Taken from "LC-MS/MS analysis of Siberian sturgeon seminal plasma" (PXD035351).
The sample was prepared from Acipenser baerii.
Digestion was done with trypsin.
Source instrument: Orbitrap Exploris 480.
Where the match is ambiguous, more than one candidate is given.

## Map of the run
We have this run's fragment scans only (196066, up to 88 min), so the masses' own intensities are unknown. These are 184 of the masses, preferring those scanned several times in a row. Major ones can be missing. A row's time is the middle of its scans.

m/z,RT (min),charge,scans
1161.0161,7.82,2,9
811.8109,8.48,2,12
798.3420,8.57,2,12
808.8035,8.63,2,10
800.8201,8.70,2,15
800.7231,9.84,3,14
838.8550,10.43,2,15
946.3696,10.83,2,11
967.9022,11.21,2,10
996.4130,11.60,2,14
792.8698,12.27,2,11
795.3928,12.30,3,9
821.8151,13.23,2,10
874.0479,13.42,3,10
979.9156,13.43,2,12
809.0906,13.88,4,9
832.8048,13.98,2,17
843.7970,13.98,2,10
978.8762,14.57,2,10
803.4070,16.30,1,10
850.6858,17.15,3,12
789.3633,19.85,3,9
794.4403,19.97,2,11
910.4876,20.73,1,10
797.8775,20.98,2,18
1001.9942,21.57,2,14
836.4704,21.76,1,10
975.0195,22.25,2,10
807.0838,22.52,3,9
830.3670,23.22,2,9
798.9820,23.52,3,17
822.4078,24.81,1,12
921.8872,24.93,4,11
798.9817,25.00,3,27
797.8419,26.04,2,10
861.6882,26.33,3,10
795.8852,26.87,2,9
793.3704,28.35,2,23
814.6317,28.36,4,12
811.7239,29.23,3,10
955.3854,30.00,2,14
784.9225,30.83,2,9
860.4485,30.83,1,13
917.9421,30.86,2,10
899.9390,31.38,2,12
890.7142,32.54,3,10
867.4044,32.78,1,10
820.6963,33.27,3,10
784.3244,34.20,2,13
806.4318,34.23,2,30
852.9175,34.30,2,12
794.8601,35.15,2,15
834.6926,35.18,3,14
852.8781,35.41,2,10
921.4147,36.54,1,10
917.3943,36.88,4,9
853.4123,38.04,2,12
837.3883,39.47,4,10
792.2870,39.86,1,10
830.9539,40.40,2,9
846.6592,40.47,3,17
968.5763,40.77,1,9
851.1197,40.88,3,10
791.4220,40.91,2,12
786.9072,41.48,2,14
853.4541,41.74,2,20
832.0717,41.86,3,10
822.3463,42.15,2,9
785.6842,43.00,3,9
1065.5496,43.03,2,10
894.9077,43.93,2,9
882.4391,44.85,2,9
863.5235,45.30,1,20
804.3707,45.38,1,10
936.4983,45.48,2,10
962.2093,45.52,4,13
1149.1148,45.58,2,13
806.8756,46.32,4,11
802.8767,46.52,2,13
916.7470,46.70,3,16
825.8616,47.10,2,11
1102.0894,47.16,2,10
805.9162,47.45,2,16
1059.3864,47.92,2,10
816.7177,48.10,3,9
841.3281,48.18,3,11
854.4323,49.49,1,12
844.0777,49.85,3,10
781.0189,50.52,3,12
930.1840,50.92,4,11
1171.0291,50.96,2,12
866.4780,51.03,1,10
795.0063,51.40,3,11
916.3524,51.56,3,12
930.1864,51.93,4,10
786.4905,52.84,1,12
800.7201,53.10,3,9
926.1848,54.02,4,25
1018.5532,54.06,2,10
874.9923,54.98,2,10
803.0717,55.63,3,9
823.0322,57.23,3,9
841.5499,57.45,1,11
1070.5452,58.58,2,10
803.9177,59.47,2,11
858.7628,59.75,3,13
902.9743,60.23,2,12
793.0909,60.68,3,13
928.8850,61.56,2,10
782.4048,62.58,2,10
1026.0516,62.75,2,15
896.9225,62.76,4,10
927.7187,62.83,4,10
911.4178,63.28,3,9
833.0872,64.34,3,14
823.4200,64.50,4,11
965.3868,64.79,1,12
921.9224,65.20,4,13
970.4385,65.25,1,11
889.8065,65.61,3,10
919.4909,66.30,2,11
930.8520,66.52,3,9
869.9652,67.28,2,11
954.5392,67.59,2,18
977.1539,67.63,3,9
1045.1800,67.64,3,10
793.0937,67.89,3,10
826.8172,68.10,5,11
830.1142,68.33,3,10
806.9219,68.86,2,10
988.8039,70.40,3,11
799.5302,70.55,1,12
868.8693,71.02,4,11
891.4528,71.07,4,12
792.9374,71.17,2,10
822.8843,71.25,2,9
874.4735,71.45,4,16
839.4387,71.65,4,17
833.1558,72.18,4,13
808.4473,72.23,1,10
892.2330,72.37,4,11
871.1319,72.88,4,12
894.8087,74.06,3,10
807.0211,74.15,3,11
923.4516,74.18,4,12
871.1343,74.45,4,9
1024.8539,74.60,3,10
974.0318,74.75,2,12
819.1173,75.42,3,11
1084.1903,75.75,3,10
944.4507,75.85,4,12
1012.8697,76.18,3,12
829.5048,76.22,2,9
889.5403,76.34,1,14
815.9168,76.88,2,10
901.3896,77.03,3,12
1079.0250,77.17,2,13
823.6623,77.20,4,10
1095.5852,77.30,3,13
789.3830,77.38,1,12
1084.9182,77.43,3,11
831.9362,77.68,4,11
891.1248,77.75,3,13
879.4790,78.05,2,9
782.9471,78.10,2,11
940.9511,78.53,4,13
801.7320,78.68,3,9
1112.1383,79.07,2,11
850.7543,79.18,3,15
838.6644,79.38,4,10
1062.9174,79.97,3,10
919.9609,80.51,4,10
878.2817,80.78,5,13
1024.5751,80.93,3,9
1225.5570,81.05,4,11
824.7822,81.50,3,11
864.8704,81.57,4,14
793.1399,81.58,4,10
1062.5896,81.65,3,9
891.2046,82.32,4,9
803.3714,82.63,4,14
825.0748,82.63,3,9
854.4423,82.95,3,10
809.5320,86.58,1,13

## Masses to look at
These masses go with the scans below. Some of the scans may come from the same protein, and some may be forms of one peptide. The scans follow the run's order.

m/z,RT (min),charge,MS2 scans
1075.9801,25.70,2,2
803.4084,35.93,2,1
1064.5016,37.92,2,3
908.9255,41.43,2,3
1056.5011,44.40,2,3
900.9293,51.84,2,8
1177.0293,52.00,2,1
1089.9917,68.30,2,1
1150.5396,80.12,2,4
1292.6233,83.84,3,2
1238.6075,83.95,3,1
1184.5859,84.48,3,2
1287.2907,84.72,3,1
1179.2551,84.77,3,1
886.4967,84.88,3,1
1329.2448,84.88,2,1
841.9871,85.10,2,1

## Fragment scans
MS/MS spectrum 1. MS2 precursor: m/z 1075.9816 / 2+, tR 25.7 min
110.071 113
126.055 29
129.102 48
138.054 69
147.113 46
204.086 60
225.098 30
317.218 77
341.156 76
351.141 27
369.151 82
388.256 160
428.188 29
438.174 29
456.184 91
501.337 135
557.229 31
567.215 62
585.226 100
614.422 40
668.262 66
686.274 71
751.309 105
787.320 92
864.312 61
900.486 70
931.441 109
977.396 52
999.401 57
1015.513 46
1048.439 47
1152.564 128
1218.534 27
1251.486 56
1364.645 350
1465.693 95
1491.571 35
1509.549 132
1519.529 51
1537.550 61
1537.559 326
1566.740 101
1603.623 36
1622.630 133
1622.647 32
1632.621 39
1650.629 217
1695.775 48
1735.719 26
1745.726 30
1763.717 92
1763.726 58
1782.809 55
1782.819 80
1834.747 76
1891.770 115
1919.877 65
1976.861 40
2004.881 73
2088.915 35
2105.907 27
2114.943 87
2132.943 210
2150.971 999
Assigned peaks:
* 147.113 = y1 +K
* 317.218 = y3 +GL
* 388.256 = y4 +A
* 501.337 = y5 +I
* 614.422 = y6 +I
* 900.486 = y8 +C(+45.99)H
* 1015.513 = y9 +D
* 1152.564 = y10 +H
* 1364.645 = y12 +PD
* 1465.693 = y13 +T
* 1566.740 = y14 +T
* 1695.775 = y15 +E
* 1782.819 = y16 +S
* 1919.877 = y17 +H
* 369.151 = b4
* 456.184 = b5 +S
* 585.226 = b6 +E
* 686.274 = b7 +T
* 787.320 = b8 +T
* 999.401 = b10 +PD
* 1251.486 = b12 +HD
* 1537.550 = b14 +C(+45.99)H
* 1650.629 = b15 +I
* 1763.717 = b16 +I
* 1834.747 = b17 +A
* 1891.770 = b18 +G
* 129.102 = y1-H2O
* 351.141 = b4-H2O
* 438.174 = b5-H2O
* 567.215 = b6-H2O
* 668.262 = b7-H2O
* 1519.529 = b14-H2O
* 1632.621 = b15-H2O
* 341.156 = a4
* 428.188 = a5
* 557.229 = a6
* 1509.549 = a14
* 1622.630 = a15
* 1735.719 = a16
* 2150.971 = parent
* 225.098 = SH internal
* 110.071 = H immonium
Call: GSSHSETTPDHDC(+45.99)HIIAGLK - 99%

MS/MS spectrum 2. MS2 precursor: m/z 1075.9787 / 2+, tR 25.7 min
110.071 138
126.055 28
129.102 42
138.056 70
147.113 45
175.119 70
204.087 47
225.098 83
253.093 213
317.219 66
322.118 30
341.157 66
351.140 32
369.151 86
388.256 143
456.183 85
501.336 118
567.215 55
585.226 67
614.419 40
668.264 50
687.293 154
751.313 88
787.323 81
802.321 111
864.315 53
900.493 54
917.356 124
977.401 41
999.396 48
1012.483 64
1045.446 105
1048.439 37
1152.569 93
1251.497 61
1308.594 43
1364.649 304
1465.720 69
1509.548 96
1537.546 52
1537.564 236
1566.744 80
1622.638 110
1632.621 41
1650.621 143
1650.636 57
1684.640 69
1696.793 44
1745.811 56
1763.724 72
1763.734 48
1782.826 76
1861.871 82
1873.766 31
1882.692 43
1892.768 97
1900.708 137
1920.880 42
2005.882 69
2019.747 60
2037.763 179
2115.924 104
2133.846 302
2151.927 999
Same precursor as scan 1 and at about the same time. Recurring here: that scan's y5, y6, y8, y10, y12, y13, y14 and y16.
Assigned peaks:
* 147.113 = y1 +K
* 317.219 = y3 +GL
* 388.256 = y4 +A
* 501.336 = y5 +I
* 614.419 = y6 +I
* 900.493 = y8 +C(+45.99)H
* 1152.569 = y10 +HD
* 1364.649 = y12 +PD
* 1465.720 = y13 +T
* 1566.744 = y14 +T
* 1782.826 = y16 +SE
* 369.151 = b4
* 456.183 = b5 +S
* 585.226 = b6 +E
* 787.323 = b8 +TT
* 999.396 = b10 +PD
* 1251.497 = b12 +HD
* 1537.546 = b14 +C(+45.99)H
* 1650.621 = b15 +I
* 1763.724 = b16 +I
* 129.102 = y1-H2O
* 351.140 = b4-H2O
* 567.215 = b6-H2O
* 668.264 = b7-H2O
* 1632.621 = b15-H2O
* 1873.766 = b18-H2O
* 341.157 = a4
* 1509.548 = a14
* 1622.638 = a15
* 110.071 = H immonium
Call: GSSHSETTPDHDC(+45.99)HIIAGLK - 99%

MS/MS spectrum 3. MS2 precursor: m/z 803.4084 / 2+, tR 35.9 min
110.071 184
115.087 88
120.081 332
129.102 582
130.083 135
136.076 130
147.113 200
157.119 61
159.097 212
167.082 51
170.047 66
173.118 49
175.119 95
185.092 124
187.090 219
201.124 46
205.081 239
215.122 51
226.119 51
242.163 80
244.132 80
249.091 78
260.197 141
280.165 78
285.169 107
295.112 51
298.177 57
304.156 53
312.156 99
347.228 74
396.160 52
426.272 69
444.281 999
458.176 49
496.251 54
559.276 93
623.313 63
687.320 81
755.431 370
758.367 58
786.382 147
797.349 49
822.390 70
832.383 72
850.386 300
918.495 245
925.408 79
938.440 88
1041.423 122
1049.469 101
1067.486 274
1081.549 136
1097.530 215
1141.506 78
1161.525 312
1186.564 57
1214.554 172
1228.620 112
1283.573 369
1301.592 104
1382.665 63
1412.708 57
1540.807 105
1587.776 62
Assigned peaks:
* 147.113 = y1 +K
* 260.197 = y2 +I
* 347.228 = y3 +S
* 444.281 = y4 +P
* 755.431 = y7 +PVD
* 918.495 = y8 +Y
* 1081.549 = y9 +Y
* 1228.620 = y10 +F
* 687.320 = b5
* 850.386 = b6 +Y
* 1161.525 = b9 +PVD
* 129.102 = y1-H2O
* 426.272 = y4-H2O
* 1412.708 = y12-CH4SO
* 786.382 = b6-CH4SO
* 832.383 = b6-H2O
* 1097.530 = b9-CH4SO
* 822.390 = a6
* 280.165 = PSI-H2O internal
* 298.177 = PSI internal
* 312.156 = PVD internal
* 396.160 = TM(+15.99)F internal
* 458.176 = M(+15.99)FY internal
* 120.081 = F immonium
* 136.076 = Y immonium
Call: KTM(+15.99)FYYPVDPSIK with an M+1 precursor - 99%

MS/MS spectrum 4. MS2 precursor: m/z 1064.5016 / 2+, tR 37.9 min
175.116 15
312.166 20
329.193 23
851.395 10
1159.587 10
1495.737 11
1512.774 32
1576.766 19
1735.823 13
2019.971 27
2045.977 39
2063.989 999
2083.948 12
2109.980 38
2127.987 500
Assigned peaks:
* 175.116 = y1 +R
* 329.193 = y3 +PG
* 1159.587 = y10
* 1576.766 = y14
* 312.166 = y3-NH3
* 1512.774 = y14-CH4SO
* 2127.987 = parent
Call: GTTYEGGM(+15.99)REPAIAYWPGR - 60%

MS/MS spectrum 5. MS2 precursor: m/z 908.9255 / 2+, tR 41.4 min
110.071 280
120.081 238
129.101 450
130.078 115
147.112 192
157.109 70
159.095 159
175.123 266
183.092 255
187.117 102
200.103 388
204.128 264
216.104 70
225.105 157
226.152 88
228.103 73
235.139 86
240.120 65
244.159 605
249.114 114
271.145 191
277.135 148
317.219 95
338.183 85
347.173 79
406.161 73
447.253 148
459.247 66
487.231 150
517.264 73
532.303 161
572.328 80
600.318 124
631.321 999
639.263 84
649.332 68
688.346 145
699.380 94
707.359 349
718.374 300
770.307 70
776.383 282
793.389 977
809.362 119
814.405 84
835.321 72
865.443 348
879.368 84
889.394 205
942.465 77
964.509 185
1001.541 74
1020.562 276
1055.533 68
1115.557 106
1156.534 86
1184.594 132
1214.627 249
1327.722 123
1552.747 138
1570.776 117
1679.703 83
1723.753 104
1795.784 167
Assigned peaks:
* 147.112 = y1 +K
* 317.219 = y3 +IG
* 532.303 = y5 +SQ
* 718.374 = y7 +GE
* 865.443 = y8 +F
* 964.509 = y9 +V
* 200.103 = b2 +AQ
* 347.173 = b3 +F
* 129.101 = y1-H2O
* 835.321 = b7-H2O
* 120.081 = F immonium
Call: AQFEETM(+15.99)VFGESQIGK - 99%
Further peaks fit a co-eluting peptide: YVSHIVDQLEIASDPK (2+), giving b4 487.231, y5 517.264, b5 600.318, b6 699.380, b7 814.405, b8 942.465, y10 1115.557, b10 1184.594, y11 1214.627, b14 1570.776

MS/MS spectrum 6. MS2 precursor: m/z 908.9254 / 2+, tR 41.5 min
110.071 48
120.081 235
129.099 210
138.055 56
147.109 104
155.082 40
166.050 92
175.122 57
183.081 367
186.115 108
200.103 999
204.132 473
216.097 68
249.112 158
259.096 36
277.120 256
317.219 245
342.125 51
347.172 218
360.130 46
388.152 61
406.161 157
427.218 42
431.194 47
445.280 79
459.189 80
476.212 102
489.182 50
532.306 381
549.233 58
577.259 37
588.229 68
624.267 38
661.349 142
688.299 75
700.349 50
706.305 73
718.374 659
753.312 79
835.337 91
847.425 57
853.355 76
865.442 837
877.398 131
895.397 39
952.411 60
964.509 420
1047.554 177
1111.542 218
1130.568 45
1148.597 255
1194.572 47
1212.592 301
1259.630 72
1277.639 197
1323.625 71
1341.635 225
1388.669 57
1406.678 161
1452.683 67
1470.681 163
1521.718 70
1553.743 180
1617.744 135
Same precursor as scan 5 and at about the same time. The peaks in common include that scan's b2, b3, y3, y5, y7, y8 and y9.
Assigned peaks:
* 204.132 = y2 +GK
* 317.219 = y3 +I
* 445.280 = y4 +Q
* 532.306 = y5 +S
* 661.349 = y6 +E
* 718.374 = y7 +G
* 865.442 = y8 +F
* 964.509 = y9 +V
* 1111.542 = y10 +M(+15.99)
* 1212.592 = y11 +T
* 1341.635 = y12 +E
* 1470.681 = y13 +E
* 1617.744 = y14 +F
* 200.103 = b2 +AQ
* 347.172 = b3 +F
* 476.212 = b4 +E
* 706.305 = b6 +ET
* 952.411 = b8 +M(+15.99)V
* 847.425 = y8-H2O
* 1047.554 = y10-CH4SO
* 1148.597 = y11-CH4SO
* 1194.572 = y11-H2O
* 1277.639 = y12-CH4SO
* 1323.625 = y12-H2O
* 1406.678 = y13-CH4SO
* 1452.683 = y13-H2O
* 1553.743 = y14-CH4SO
* 459.189 = b4-NH3
* 588.229 = b5-NH3
* 688.299 = b6-H2O
* 835.337 = b7-H2O
* 216.097 = SQ internal
* 277.120 = FE internal
* 388.152 = FEE-H2O internal
* 406.161 = FEE internal
* 120.081 = F immonium
Call: AQFEETM(+15.99)VFGESQIGK - 99%

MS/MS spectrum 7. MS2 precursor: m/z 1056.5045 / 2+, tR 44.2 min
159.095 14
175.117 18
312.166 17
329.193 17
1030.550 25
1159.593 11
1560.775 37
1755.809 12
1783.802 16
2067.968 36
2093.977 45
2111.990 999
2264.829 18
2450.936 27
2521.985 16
Assigned peaks:
* 175.117 = y1 +R
* 329.193 = y3 +PG
* 1030.550 = y9
* 1159.593 = y10 +E
* 1560.775 = y14
* 1783.802 = b16
* 312.166 = y3-NH3
* 1755.809 = a16
* 2111.990 = parent
* 159.095 = W immonium
Call: GTTYEGGMREPAIAYWPGR - 90%

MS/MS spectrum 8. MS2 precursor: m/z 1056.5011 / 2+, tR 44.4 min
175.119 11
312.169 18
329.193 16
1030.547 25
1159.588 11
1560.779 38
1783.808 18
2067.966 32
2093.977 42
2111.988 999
Same precursor as scan 7 and at about the same time. Recurring here: scan 7's b16, y1, y3, y9, y10 and y14.
Assigned peaks:
* 175.119 = y1 +R
* 329.193 = y3 +PG
* 1030.547 = y9
* 1159.588 = y10 +E
* 1560.779 = y14
* 1783.808 = b16
* 312.169 = y3-NH3
* 2111.988 = parent
Call: GTTYEGGMREPAIAYWPGR - 90%

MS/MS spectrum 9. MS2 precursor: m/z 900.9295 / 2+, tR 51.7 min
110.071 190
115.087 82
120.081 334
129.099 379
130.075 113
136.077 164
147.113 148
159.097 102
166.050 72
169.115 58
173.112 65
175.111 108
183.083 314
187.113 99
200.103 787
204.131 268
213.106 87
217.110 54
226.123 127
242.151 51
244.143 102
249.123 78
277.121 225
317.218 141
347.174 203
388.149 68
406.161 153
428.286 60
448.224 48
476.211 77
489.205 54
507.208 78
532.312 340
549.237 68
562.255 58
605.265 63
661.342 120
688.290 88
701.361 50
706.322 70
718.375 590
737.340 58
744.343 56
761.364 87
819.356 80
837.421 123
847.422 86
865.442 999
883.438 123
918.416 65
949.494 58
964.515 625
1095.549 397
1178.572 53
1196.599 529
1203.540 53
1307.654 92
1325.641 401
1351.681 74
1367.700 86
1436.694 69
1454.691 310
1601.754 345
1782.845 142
Against scan 6, this peptide measures about 15.99 Da lighter. Recurring here: that scan's b3, b4, y2, y3, y5, y7, y8 and y9. Shifted by that mass: that scan's y10 to 1095.549, y11 to 1196.599, y12 to 1325.641, y13 to 1454.691, y14 to 1601.754.
Assigned peaks:
* 147.113 = y1 +K
* 204.131 = y2 +G
* 317.218 = y3 +I
* 532.312 = y5 +SQ
* 718.375 = y7 +GE
* 865.442 = y8 +F
* 964.515 = y9 +V
* 1095.549 = y10 +M
* 1196.599 = y11 +T
* 1325.641 = y12 +E
* 1454.691 = y13 +E
* 1601.754 = y14 +F
* 200.103 = b2 +AQ
* 347.174 = b3 +F
* 476.211 = b4 +E
* 847.422 = y8-H2O
* 688.290 = b6-H2O
* 242.151 = QI internal
* 249.123 = FE-CO internal
* 277.121 = FE internal
* 388.149 = FEE-H2O internal
* 406.161 = FEE internal
* 507.208 = FEET internal
* 120.081 = F immonium
Call: AQFEETMVFGESQIGK - 99%

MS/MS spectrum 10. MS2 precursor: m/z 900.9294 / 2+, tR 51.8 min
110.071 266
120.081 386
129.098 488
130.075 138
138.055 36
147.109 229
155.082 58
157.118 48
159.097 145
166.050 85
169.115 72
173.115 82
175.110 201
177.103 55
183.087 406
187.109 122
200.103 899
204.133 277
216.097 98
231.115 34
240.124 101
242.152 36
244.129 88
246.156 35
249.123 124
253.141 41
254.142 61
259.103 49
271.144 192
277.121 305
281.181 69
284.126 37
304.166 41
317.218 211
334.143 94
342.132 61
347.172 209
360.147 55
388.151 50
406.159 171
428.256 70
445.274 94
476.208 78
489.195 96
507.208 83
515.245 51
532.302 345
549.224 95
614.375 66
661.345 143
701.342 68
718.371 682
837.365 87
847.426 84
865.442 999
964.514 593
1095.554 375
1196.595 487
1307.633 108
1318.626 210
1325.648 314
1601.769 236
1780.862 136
Same precursor as scan 9 and at about the same time. Shared peaks include that scan's y5, y7, y8, y9, y10, y11, y12 and y14.
Assigned peaks:
* 204.133 = y2 +GK
* 317.218 = y3 +I
* 445.274 = y4 +Q
* 532.302 = y5 +S
* 661.345 = y6 +E
* 718.371 = y7 +G
* 865.442 = y8 +F
* 964.514 = y9 +V
* 1095.554 = y10 +M
* 1196.595 = y11 +T
* 1325.648 = y12 +E
* 1601.769 = y14 +FE
* 200.103 = b2 +AQ
* 347.172 = b3 +F
* 476.208 = b4 +E
* 187.109 = y2-NH3
* 428.256 = y4-NH3
* 701.342 = y7-NH3
* 847.426 = y8-H2O
* 1307.633 = y12-H2O
* 216.097 = SQ internal
* 231.115 = MV internal
* 242.152 = QI internal
* 304.166 = VFG internal
* 388.151 = FEE-H2O internal
* 406.159 = FEE internal
* 507.208 = FEET internal
* 120.081 = F immonium
Call: AQFEETMVFGESQIGK - 99%

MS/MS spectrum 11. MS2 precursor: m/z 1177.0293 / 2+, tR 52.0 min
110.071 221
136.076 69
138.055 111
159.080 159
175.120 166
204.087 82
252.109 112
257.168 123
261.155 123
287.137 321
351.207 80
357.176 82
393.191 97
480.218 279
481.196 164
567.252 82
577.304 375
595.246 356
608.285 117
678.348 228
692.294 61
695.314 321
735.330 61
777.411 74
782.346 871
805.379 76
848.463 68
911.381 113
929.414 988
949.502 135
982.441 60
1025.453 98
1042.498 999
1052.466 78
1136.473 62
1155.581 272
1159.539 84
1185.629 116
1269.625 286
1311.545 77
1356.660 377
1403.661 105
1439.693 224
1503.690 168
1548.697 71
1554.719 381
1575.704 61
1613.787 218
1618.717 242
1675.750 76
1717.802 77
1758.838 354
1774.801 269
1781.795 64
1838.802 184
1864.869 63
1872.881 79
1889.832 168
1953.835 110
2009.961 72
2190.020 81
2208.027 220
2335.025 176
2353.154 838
Assigned peaks:
* 175.120 = y1 +R
* 393.191 = y3 +SM
* 480.218 = y4 +S
* 608.285 = y5 +Q
* 695.314 = y6 +S
* 782.346 = y7 +S
* 929.414 = y8 +F
* 1042.498 = y9 +L
* 1155.581 = y10 +I
* 1269.625 = y11 +N
* 1356.660 = y12 +S
* 1503.690 = y13 +M(+15.99)
* 1618.717 = y14 +D
* 1781.795 = y15 +Y
* 1838.802 = y16 +G
* 1953.835 = y17 +D
* 287.137 = b3 +SAQ
* 735.330 = b7
* 1311.545 = b12
* 1439.693 = y13-CH4SO
* 1554.719 = y14-CH4SO
* 1774.801 = y16-CH4SO
* 1889.832 = y17-CH4SO
* 357.176 = QLD internal
* 136.076 = Y immonium
Call: SAQLDGYDM(+15.99)SNILFSSQSSMR - 99%

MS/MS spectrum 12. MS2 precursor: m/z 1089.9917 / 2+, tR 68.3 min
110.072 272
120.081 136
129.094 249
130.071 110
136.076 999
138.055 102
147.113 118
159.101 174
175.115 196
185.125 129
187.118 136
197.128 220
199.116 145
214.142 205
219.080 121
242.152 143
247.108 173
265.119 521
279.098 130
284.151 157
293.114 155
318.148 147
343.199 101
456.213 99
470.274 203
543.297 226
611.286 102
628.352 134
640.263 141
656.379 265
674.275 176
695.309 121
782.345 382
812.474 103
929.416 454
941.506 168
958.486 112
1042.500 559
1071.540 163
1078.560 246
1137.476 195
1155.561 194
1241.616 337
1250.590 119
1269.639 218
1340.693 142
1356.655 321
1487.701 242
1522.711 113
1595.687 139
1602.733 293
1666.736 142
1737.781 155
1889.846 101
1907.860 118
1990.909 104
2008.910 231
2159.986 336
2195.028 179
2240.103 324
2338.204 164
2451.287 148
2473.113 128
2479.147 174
Compared with scan 11, the neutral mass is about 174.08 Da lighter. The peaks in common include scan 11's y6, y7, y8, y9, y10, y11 and y12. Moved by the same mass: that scan's b12 to 1137.476 (b10 here).
Assigned peaks:
* 695.309 = y6
* 782.345 = y7 +S
* 929.416 = y8 +F
* 1042.500 = y9 +L
* 1155.561 = y10 +I
* 1269.639 = y11 +N
* 1356.655 = y12 +S
* 1487.701 = y13 +M
* 1602.733 = y14 +D
* 242.152 = b2 +QL
* 1137.476 = b10
* 1250.590 = b11 +L
* 674.275 = b6-H2O
* 120.081 = F immonium
* 136.076 = Y immonium
Call: QLDGYDMSNILFSSQSSMR - 99%

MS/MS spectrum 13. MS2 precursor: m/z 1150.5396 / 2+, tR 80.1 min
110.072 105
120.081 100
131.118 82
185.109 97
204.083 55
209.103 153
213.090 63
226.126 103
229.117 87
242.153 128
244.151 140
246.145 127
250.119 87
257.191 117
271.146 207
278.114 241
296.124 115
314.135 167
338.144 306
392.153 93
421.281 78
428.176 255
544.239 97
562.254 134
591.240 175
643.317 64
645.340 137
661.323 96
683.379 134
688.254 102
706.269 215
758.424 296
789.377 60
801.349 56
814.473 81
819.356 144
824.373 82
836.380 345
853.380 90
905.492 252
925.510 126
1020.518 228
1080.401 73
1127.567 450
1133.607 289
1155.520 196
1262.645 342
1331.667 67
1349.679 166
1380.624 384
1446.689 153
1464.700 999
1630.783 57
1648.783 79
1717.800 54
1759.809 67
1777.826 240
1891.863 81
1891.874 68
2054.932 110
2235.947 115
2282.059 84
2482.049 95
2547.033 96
Assigned peaks:
* 246.145 = y2 +NL
* 836.380 = y7
* 209.103 = b2 +AH
* 338.144 = b3 +E
* 645.340 = b6 +PPL
* 758.424 = b7 +L
* 905.492 = b8 +F
* 1020.518 = b9 +D
* 1133.607 = b10 +L
* 1262.645 = b11 +E
* 1349.679 = b12 +S
* 1464.700 = b13 +D
* 1648.783 = b15 +PS
* 1777.826 = b16 +E
* 1891.874 = b17 +N
* 2054.932 = b18 +Y
* 229.117 = y2-NH3
* 819.356 = y7-NH3
* 1331.667 = b12-H2O
* 1446.689 = b13-H2O
* 1630.783 = b15-H2O
* 1759.809 = b16-H2O
* 250.119 = NY-CO internal
* 278.114 = NY internal
* 296.124 = PSE-H2O internal
* 314.135 = PSE internal
* 421.281 = PPLL internal
* 428.176 = PSEN internal
* 591.240 = PSENY internal
* 683.379 = PPLLFD internal
* 110.072 = H immonium
* 120.081 = F immonium
Call: AHEPPLLFDLESDPSENYNL - 99%

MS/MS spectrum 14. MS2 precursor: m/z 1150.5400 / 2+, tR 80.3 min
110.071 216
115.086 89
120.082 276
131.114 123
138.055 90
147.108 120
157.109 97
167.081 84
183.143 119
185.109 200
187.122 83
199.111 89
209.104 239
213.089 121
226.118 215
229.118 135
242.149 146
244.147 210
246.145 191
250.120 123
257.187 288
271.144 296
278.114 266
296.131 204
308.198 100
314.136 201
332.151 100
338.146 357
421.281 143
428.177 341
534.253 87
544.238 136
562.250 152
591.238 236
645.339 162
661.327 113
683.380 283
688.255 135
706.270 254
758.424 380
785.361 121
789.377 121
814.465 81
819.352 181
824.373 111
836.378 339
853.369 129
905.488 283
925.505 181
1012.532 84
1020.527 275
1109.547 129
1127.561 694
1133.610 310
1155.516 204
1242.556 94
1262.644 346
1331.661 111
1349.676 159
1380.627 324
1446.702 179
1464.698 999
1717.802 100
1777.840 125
Same precursor as scan 13 and at about the same time. The peaks in common include scan 13's b9, b10, b11, b12, b13, b16, y2 and y7.
Assigned peaks:
* 246.145 = y2 +NL
* 836.378 = y7
* 209.104 = b2 +AH
* 338.146 = b3 +E
* 645.339 = b6 +PPL
* 758.424 = b7 +L
* 905.488 = b8 +F
* 1020.527 = b9 +D
* 1133.610 = b10 +L
* 1262.644 = b11 +E
* 1349.676 = b12 +S
* 1464.698 = b13 +D
* 1777.840 = b16 +PSE
* 229.118 = y2-NH3
* 819.352 = y7-NH3
* 1331.661 = b12-H2O
* 1446.702 = b13-H2O
* 213.089 = DP internal
* 250.120 = NY-CO internal
* 278.114 = NY internal
* 308.198 = PPL internal
* 314.136 = PSE internal
* 421.281 = PPLL internal
* 428.177 = PSEN internal
* 683.380 = PPLLFD internal
* 110.071 = H immonium
* 120.082 = F immonium
Call: AHEPPLLFDLESDPSENYNL - 99%

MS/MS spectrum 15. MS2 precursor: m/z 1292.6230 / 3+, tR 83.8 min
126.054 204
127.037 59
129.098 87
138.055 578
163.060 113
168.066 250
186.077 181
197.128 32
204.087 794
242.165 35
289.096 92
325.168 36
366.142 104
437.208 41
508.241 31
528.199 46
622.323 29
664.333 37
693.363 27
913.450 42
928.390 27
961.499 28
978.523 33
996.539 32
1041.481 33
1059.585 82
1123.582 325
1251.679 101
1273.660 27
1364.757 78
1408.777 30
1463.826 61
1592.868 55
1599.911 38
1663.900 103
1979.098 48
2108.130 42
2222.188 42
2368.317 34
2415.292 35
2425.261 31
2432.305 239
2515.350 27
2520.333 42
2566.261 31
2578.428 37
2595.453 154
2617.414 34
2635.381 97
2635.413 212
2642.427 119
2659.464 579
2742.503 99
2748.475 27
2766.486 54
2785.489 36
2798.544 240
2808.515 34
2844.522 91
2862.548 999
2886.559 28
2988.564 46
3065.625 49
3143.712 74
Assigned peaks:
* 622.323 = y6
* 693.363 = y7 +A
* 913.450 = y9 +GY
* 1123.582 = y11 +PL
* 1251.679 = y12 +K
* 1364.757 = y13 +L
* 1463.826 = y14 +V
* 1592.868 = y15 +E
* 1663.900 = y16 +A
* 1979.098 = y19 +TTI
* 2108.130 = y20 +E
* 2222.188 = y21 +N
* 2432.305 = y23 +PL
* 996.539 = b10
* 1408.777 = b14
* 1059.585 = y11-CH4SO
* 1599.911 = y16-CH4SO
* 2368.317 = y23-CH4SO
* 2415.292 = y23-NH3
* 664.333 = b7-NH3
* 978.523 = b10-H2O
* 138.055 = oxonium HexNAc fragment
* 168.066 = oxonium HexNAc-2H2O
* 186.077 = oxonium HexNAc-H2O
* 204.087 = oxonium HexNAc
* 366.142 = oxonium HexHexNAc
* 528.199 = oxonium Hex2HexNAc
* 2659.464 = Y0
* 2862.548 = Y1
* 3065.625 = Y2
Call: GGLPLN(+1216.42)ETTIAEVLKPLGYATAM(+15.99)VGK - 90%

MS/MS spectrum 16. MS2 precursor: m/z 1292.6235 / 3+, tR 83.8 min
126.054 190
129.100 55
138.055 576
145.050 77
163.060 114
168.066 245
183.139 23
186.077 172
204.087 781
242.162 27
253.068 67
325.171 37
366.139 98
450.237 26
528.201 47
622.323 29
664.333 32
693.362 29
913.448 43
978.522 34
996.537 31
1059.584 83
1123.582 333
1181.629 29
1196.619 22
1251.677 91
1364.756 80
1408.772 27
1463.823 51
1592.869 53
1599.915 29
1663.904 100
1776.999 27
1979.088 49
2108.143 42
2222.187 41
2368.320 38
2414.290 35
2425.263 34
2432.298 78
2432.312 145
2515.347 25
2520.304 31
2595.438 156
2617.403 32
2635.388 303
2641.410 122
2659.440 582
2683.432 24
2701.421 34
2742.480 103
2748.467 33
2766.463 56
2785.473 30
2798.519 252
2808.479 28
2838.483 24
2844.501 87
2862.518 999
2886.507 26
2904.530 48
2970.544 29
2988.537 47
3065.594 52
Assigned peaks:
* 450.237 = y4
* 622.323 = y6 +TA
* 693.362 = y7 +A
* 913.448 = y9 +GY
* 1123.582 = y11 +PL
* 1251.677 = y12 +K
* 1364.756 = y13 +L
* 1463.823 = y14 +V
* 1592.869 = y15 +E
* 1663.904 = y16 +A
* 1776.999 = y17 +I
* 1979.088 = y19 +TT
* 2108.143 = y20 +E
* 2222.187 = y21 +N
* 2432.312 = y23 +PL
* 996.537 = b10
* 1196.619 = b12 +AE
* 1408.772 = b14 +VL
* 1059.584 = y11-CH4SO
* 1599.915 = y16-CH4SO
* 2368.320 = y23-CH4SO
* 2414.290 = y23-H2O
* 664.333 = b7-NH3
* 978.522 = b10-H2O
* 138.055 = oxonium HexNAc fragment
* 168.066 = oxonium HexNAc-2H2O
* 186.077 = oxonium HexNAc-H2O
* 204.087 = oxonium HexNAc
* 366.139 = oxonium HexHexNAc
* 528.201 = oxonium Hex2HexNAc
* 2659.440 = Y0
* 2862.518 = Y1
* 3065.594 = Y2
Call: GGLPLN(+1216.42)ETTIAEVLKPLGYATAM(+15.99)VGK - 90%

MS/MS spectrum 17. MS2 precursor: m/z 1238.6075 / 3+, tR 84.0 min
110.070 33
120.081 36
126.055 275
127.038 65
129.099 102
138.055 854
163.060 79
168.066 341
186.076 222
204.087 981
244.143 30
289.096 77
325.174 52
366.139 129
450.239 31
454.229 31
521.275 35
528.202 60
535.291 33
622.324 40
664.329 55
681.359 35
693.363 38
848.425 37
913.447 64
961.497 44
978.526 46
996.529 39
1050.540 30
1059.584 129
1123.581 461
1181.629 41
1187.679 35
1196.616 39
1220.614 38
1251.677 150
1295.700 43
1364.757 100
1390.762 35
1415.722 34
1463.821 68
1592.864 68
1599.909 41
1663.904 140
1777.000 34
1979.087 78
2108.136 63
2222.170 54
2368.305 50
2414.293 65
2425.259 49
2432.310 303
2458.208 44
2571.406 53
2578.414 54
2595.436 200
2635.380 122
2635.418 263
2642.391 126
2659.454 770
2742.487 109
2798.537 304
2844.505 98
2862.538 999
Assigned peaks:
* 450.239 = y4
* 521.275 = y5 +A
* 622.324 = y6 +T
* 693.363 = y7 +A
* 913.447 = y9 +GY
* 1123.581 = y11 +PL
* 1251.677 = y12 +K
* 1364.757 = y13 +L
* 1463.821 = y14 +V
* 1592.864 = y15 +E
* 1663.904 = y16 +A
* 1777.000 = y17 +I
* 1979.087 = y19 +TT
* 2108.136 = y20 +E
* 2222.170 = y21 +N
* 2432.310 = y23 +PL
* 681.359 = b7
* 996.529 = b10 +TTI
* 1196.616 = b12 +AE
* 1295.700 = b13 +V
* 1059.584 = y11-CH4SO
* 1187.679 = y12-CH4SO
* 1599.909 = y16-CH4SO
* 2368.305 = y23-CH4SO
* 2414.293 = y23-H2O
* 535.291 = b6-NH3
* 664.329 = b7-NH3
* 978.526 = b10-H2O
* 1050.540 = b11-NH3
* 1390.762 = b14-H2O
* 138.055 = oxonium HexNAc fragment
* 168.066 = oxonium HexNAc-2H2O
* 186.076 = oxonium HexNAc-H2O
* 204.087 = oxonium HexNAc
* 366.139 = oxonium HexHexNAc
* 2659.454 = Y0
* 2862.538 = Y1
* 454.229 = PLNE internal
Call: GGLPLN(+1054.37)ETTIAEVLKPLGYATAM(+15.99)VGK - 90%

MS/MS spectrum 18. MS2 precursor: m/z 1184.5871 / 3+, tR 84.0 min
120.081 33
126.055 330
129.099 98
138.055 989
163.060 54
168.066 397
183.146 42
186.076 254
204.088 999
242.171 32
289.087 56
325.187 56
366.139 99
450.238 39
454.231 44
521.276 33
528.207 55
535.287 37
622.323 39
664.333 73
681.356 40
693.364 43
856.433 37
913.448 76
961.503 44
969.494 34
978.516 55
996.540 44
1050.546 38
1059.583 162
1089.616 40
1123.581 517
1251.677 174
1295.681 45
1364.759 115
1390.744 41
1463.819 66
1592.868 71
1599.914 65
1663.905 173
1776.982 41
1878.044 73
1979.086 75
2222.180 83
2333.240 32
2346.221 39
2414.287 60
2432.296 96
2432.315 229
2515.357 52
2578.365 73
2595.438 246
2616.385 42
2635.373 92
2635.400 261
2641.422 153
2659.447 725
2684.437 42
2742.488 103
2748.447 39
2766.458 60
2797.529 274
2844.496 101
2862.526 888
Assigned peaks:
* 450.238 = y4
* 521.276 = y5 +A
* 622.323 = y6 +T
* 693.364 = y7 +A
* 856.433 = y8 +Y
* 913.448 = y9 +G
* 1123.581 = y11 +PL
* 1251.677 = y12 +K
* 1364.759 = y13 +L
* 1463.819 = y14 +V
* 1592.868 = y15 +E
* 1663.905 = y16 +A
* 1776.982 = y17 +I
* 1878.044 = y18 +T
* 1979.086 = y19 +T
* 2222.180 = y21 +NE
* 2432.315 = y23 +PL
* 325.187 = b4
* 681.356 = b7 +LNE
* 996.540 = b10 +TTI
* 1295.681 = b13 +AEV
* 1059.583 = y11-CH4SO
* 1599.914 = y16-CH4SO
* 2414.287 = y23-H2O
* 535.287 = b6-NH3
* 664.333 = b7-NH3
* 978.516 = b10-H2O
* 1050.546 = b11-NH3
* 1390.744 = b14-H2O
* 138.055 = oxonium HexNAc fragment
* 168.066 = oxonium HexNAc-2H2O
* 186.076 = oxonium HexNAc-H2O
* 204.088 = oxonium HexNAc
* 366.139 = oxonium HexHexNAc
* 2659.447 = Y0
* 2862.526 = Y1
* 454.231 = PLNE internal
Call: GGLPLN(+892.32)ETTIAEVLKPLGYATAM(+15.99)VGK - 90%

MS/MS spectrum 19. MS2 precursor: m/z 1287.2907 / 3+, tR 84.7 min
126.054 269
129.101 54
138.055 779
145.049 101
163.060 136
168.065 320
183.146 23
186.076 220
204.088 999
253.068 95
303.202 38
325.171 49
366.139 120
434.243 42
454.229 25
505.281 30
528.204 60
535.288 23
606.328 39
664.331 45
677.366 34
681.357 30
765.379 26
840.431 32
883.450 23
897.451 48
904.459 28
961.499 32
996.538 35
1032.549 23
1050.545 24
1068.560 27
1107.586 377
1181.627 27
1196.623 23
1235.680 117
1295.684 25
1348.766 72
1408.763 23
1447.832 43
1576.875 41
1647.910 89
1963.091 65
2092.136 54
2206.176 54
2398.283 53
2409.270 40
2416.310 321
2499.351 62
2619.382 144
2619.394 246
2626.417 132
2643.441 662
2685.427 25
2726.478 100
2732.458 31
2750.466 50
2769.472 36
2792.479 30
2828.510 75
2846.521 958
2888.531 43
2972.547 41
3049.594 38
Assigned peaks:
* 303.202 = y3 +VGK
* 434.243 = y4 +M
* 505.281 = y5 +A
* 606.328 = y6 +T
* 677.366 = y7 +A
* 840.431 = y8 +Y
* 897.451 = y9 +G
* 1107.586 = y11 +PL
* 1235.680 = y12 +K
* 1348.766 = y13 +L
* 1447.832 = y14 +V
* 1576.875 = y15 +E
* 1647.910 = y16 +A
* 1963.091 = y19 +TTI
* 2092.136 = y20 +E
* 2206.176 = y21 +N
* 2416.310 = y23 +PL
* 681.357 = b7
* 883.450 = b9 +TT
* 996.538 = b10 +I
* 1196.623 = b12 +AE
* 1295.684 = b13 +V
* 1408.763 = b14 +L
* 129.101 = y1-H2O
* 535.288 = b6-NH3
* 664.331 = b7-NH3
* 765.379 = b8-NH3
* 1050.545 = b11-NH3
* 138.055 = oxonium HexNAc fragment
* 168.065 = oxonium HexNAc-2H2O
* 186.076 = oxonium HexNAc-H2O
* 204.088 = oxonium HexNAc
* 366.139 = oxonium HexHexNAc
* 2643.441 = Y0
* 2846.521 = Y1
* 3049.594 = Y2
* 454.229 = PLNE internal
Call: GGLPLN(+1216.42)ETTIAEVLKPLGYATAMVGK - 90%

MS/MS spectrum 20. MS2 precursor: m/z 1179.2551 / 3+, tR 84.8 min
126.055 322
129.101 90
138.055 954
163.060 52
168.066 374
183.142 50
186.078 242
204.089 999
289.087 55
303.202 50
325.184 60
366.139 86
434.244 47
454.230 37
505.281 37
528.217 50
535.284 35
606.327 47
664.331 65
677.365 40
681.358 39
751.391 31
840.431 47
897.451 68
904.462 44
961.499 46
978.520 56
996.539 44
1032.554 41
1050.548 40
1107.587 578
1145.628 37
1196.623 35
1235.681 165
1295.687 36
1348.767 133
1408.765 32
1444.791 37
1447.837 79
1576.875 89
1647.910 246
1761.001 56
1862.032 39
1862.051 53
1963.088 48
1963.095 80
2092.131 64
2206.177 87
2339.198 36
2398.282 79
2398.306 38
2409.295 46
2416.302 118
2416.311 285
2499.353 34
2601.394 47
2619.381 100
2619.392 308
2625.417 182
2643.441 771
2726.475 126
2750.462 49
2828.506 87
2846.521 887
Assigned peaks:
* 303.202 = y3 +VGK
* 434.244 = y4 +M
* 505.281 = y5 +A
* 606.327 = y6 +T
* 677.365 = y7 +A
* 840.431 = y8 +Y
* 897.451 = y9 +G
* 1107.587 = y11 +PL
* 1235.681 = y12 +K
* 1348.767 = y13 +L
* 1447.837 = y14 +V
* 1576.875 = y15 +E
* 1647.910 = y16 +A
* 1761.001 = y17 +I
* 1862.051 = y18 +T
* 1963.095 = y19 +T
* 2092.131 = y20 +E
* 2206.177 = y21 +N
* 2416.311 = y23 +PL
* 325.184 = b4
* 681.358 = b7 +LNE
* 996.539 = b10 +TTI
* 1196.623 = b12 +AE
* 1295.687 = b13 +V
* 1408.765 = b14 +L
* 129.101 = y1-H2O
* 2398.306 = y23-H2O
* 535.284 = b6-NH3
* 664.331 = b7-NH3
* 978.520 = b10-H2O
* 1050.548 = b11-NH3
* 138.055 = oxonium HexNAc fragment
* 168.066 = oxonium HexNAc-2H2O
* 186.078 = oxonium HexNAc-H2O
* 204.089 = oxonium HexNAc
* 366.139 = oxonium HexHexNAc
* 2643.441 = Y0
* 2846.521 = Y1
* 454.230 = PLNE internal
Call: GGLPLN(+892.32)ETTIAEVLKPLGYATAMVGK - 90%

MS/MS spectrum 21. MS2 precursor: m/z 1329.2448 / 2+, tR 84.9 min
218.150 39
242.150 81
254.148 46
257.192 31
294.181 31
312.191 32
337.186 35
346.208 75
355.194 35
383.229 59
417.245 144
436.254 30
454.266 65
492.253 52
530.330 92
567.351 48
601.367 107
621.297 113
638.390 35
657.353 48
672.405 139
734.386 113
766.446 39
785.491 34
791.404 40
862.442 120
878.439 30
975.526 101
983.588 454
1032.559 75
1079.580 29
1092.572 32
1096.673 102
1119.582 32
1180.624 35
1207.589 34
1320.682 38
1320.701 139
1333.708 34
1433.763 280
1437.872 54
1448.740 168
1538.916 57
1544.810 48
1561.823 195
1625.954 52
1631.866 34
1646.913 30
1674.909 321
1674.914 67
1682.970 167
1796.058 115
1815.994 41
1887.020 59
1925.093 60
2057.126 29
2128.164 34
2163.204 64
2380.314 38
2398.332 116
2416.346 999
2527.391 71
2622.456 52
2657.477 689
Assigned peaks:
* 218.150 = y2 +AK
* 346.208 = y3 +Q
* 417.245 = y4 +A
* 530.330 = y5 +L
* 601.367 = y6 +A
* 672.405 = y7 +A
* 785.491 = y8 +I
* 983.588 = y10 +PT
* 1096.673 = y11 +L
* 1437.872 = y14 +LDL
* 1538.916 = y15 +T
* 1625.954 = y16 +S
* 1682.970 = y17 +G
* 1796.058 = y18 +L
* 1925.093 = y19 +E
* 2163.204 = y21 +TH
* 2416.346 = y24 +PGV
* 242.150 = b2 +IQ
* 862.442 = b8
* 975.526 = b9 +L
* 1119.582 = b11 +GS
* 1333.708 = b13 +TL
* 1448.740 = b14 +D
* 1561.823 = b15 +L
* 1674.909 = b16 +L
* 2057.126 = b20
* 2128.164 = b21 +A
* 2398.332 = y24-H2O
* 2527.391 = y25-NH3
* 1544.810 = b15-NH3
* 1646.913 = a16
* 2657.477 = parent
* 254.148 = PGV internal
* 294.181 = LPT-H2O internal
* 312.191 = LPT internal
* 383.229 = PTIA internal
* 454.266 = PTIAA internal
* 492.253 = PGVTH internal
* 567.351 = PTIAAL internal
* 621.297 = PGVTHE internal
Call: IQPGVTHELGSTLDLLPTIAALAQAK - 99%

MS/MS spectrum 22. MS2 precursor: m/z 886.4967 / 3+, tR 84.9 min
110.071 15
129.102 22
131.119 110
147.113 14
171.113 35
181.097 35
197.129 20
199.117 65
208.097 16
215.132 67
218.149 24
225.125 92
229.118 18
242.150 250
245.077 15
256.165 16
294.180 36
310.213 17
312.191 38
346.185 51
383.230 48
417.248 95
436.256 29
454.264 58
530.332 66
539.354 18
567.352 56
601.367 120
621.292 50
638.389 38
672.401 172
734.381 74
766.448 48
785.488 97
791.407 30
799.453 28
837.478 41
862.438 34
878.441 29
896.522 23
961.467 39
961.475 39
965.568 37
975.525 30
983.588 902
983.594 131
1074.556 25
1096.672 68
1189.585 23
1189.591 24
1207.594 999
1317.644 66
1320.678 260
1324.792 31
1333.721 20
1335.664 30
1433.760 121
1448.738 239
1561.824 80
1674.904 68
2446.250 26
The same neutral mass as scan 21, at another charge and at about the same time. Shared peaks include that scan's y2, y4, y5, y6, y7, y8, y10 and y11.
Assigned peaks:
* 147.113 = y1 +K
* 218.149 = y2 +A
* 417.248 = y4 +AQ
* 530.332 = y5 +L
* 601.367 = y6 +A
* 672.401 = y7 +A
* 785.488 = y8 +I
* 983.588 = y10 +PT
* 1096.672 = y11 +L
* 1324.792 = y13 +DL
* 242.150 = b2 +IQ
* 862.438 = b8
* 975.525 = b9 +L
* 1333.721 = b13
* 1448.738 = b14 +D
* 1561.824 = b15 +L
* 1674.904 = b16 +L
* 129.102 = y1-H2O
* 965.568 = y10-H2O
* 225.125 = b2-NH3
* 171.113 = LG internal
* 229.118 = LD internal
* 256.165 = IAA internal
* 294.180 = LPT-H2O internal
* 312.191 = LPT internal
* 383.230 = PTIA internal
* 454.264 = PTIAA internal
* 567.352 = PTIAAL internal
* 110.071 = H immonium
Call: IQPGVTHELGSTLDLLPTIAALAQAK - 99%

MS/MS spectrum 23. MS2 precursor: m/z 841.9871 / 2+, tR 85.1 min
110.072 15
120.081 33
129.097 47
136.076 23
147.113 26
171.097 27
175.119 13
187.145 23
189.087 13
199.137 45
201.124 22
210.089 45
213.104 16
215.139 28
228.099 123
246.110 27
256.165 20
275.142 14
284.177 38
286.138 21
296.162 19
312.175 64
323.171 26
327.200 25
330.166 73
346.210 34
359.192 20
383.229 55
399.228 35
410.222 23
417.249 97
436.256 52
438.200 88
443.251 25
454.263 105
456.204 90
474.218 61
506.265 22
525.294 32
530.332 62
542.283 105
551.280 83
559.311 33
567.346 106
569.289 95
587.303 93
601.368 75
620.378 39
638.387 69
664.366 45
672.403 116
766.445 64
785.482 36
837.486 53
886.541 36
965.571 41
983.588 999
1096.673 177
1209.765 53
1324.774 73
Compared with scan 22, the neutral mass is about 974.51 Da lighter. The peaks in common include that scan's y4, y5, y6, y7, y8, y10, y11 and y13. Shifted by that mass: that scan's b14 to 474.218 (b5 here), b15 to 587.303 (b6 here).
Assigned peaks:
* 147.113 = y1 +K
* 346.210 = y3 +QA
* 417.249 = y4 +A
* 530.332 = y5 +L
* 601.368 = y6 +A
* 672.403 = y7 +A
* 785.482 = y8 +I
* 886.541 = y9 +T
* 983.588 = y10 +P
* 1096.673 = y11 +L
* 1209.765 = y12 +L
* 1324.774 = y13 +D
* 246.110 = b3 +GST
* 359.192 = b4 +L
* 474.218 = b5 +D
* 587.303 = b6 +L
* 201.124 = y2-NH3
* 965.571 = y10-H2O
* 228.099 = b3-H2O
* 456.204 = b5-H2O
* 569.289 = b6-H2O
* 559.311 = a6
* 187.145 = TL-CO internal
* 189.087 = ST internal
* 215.139 = TL internal
* 256.165 = IAA internal
* 327.200 = AALA internal
* 330.166 = TLD internal
* 383.229 = PTIA internal
* 443.251 = TLDL internal
* 454.263 = PTIAA internal
Call: GSTLDLLPTIAALAQAK - 99%

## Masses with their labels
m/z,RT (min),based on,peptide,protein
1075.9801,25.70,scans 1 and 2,GSSHSETTPDHDC(+45.99)HIIAGLK,Arylsulfatase A (A0A444UP46)
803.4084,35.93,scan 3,KTM(+15.99)FYYPVDPSIK with an M+1 precursor,Arylsulfatase A (A0A444UP46)
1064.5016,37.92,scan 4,GTTYEGGM(+15.99)REPAIAYWPGR (uncertain),"Arylsulfatase A (A0A444UP46), if the peptide is right"
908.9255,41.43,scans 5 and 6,AQFEETM(+15.99)VFGESQIGK,a variant or close relative of Arylsulfatase A (A0A444UP46)
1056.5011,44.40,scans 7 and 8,GTTYEGGMREPAIAYWPGR,Arylsulfatase A (A0A444UP46)
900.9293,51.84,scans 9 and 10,AQFEETMVFGESQIGK,a variant or close relative of Arylsulfatase A (A0A444UP46)
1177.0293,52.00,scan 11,SAQLDGYDM(+15.99)SNILFSSQSSMR,Arylsulfatase A (A0A444UP46)
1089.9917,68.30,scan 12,QLDGYDMSNILFSSQSSMR,Arylsulfatase A (A0A444UP46)
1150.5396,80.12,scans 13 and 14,AHEPPLLFDLESDPSENYNL,Arylsulfatase A (A0A444UP46)
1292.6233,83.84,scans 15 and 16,GGLPLN(+1216.42)ETTIAEVLKPLGYATAM(+15.99)VGK,Arylsulfatase A (A0A444UP46)
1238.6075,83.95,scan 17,GGLPLN(+1054.37)ETTIAEVLKPLGYATAM(+15.99)VGK,Arylsulfatase A (A0A444UP46)
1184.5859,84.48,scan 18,GGLPLN(+892.32)ETTIAEVLKPLGYATAM(+15.99)VGK,Arylsulfatase A (A0A444UP46)
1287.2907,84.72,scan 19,GGLPLN(+1216.42)ETTIAEVLKPLGYATAMVGK,Arylsulfatase A (A0A444UP46)
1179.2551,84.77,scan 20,GGLPLN(+892.32)ETTIAEVLKPLGYATAMVGK,Arylsulfatase A (A0A444UP46)
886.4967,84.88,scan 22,IQPGVTHELGSTLDLLPTIAALAQAK,Arylsulfatase A (A0A444UP46)
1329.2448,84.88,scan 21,IQPGVTHELGSTLDLLPTIAALAQAK,Arylsulfatase A (A0A444UP46)
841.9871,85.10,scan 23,GSTLDLLPTIAALAQAK,Arylsulfatase A (A0A444UP46)

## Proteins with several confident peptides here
- Scans 1, 2, 3, 5, 6, 7, 8, 9, 10, 11, 12, 13, 14, 15, 16, 17, 18, 19, 20, 21, 22 and 23: 10 peptides of Arylsulfatase A (EOD39_11381, A0A444UP46, Acipenser ruthenus) or of its close relatives. Scan 4 may belong here too.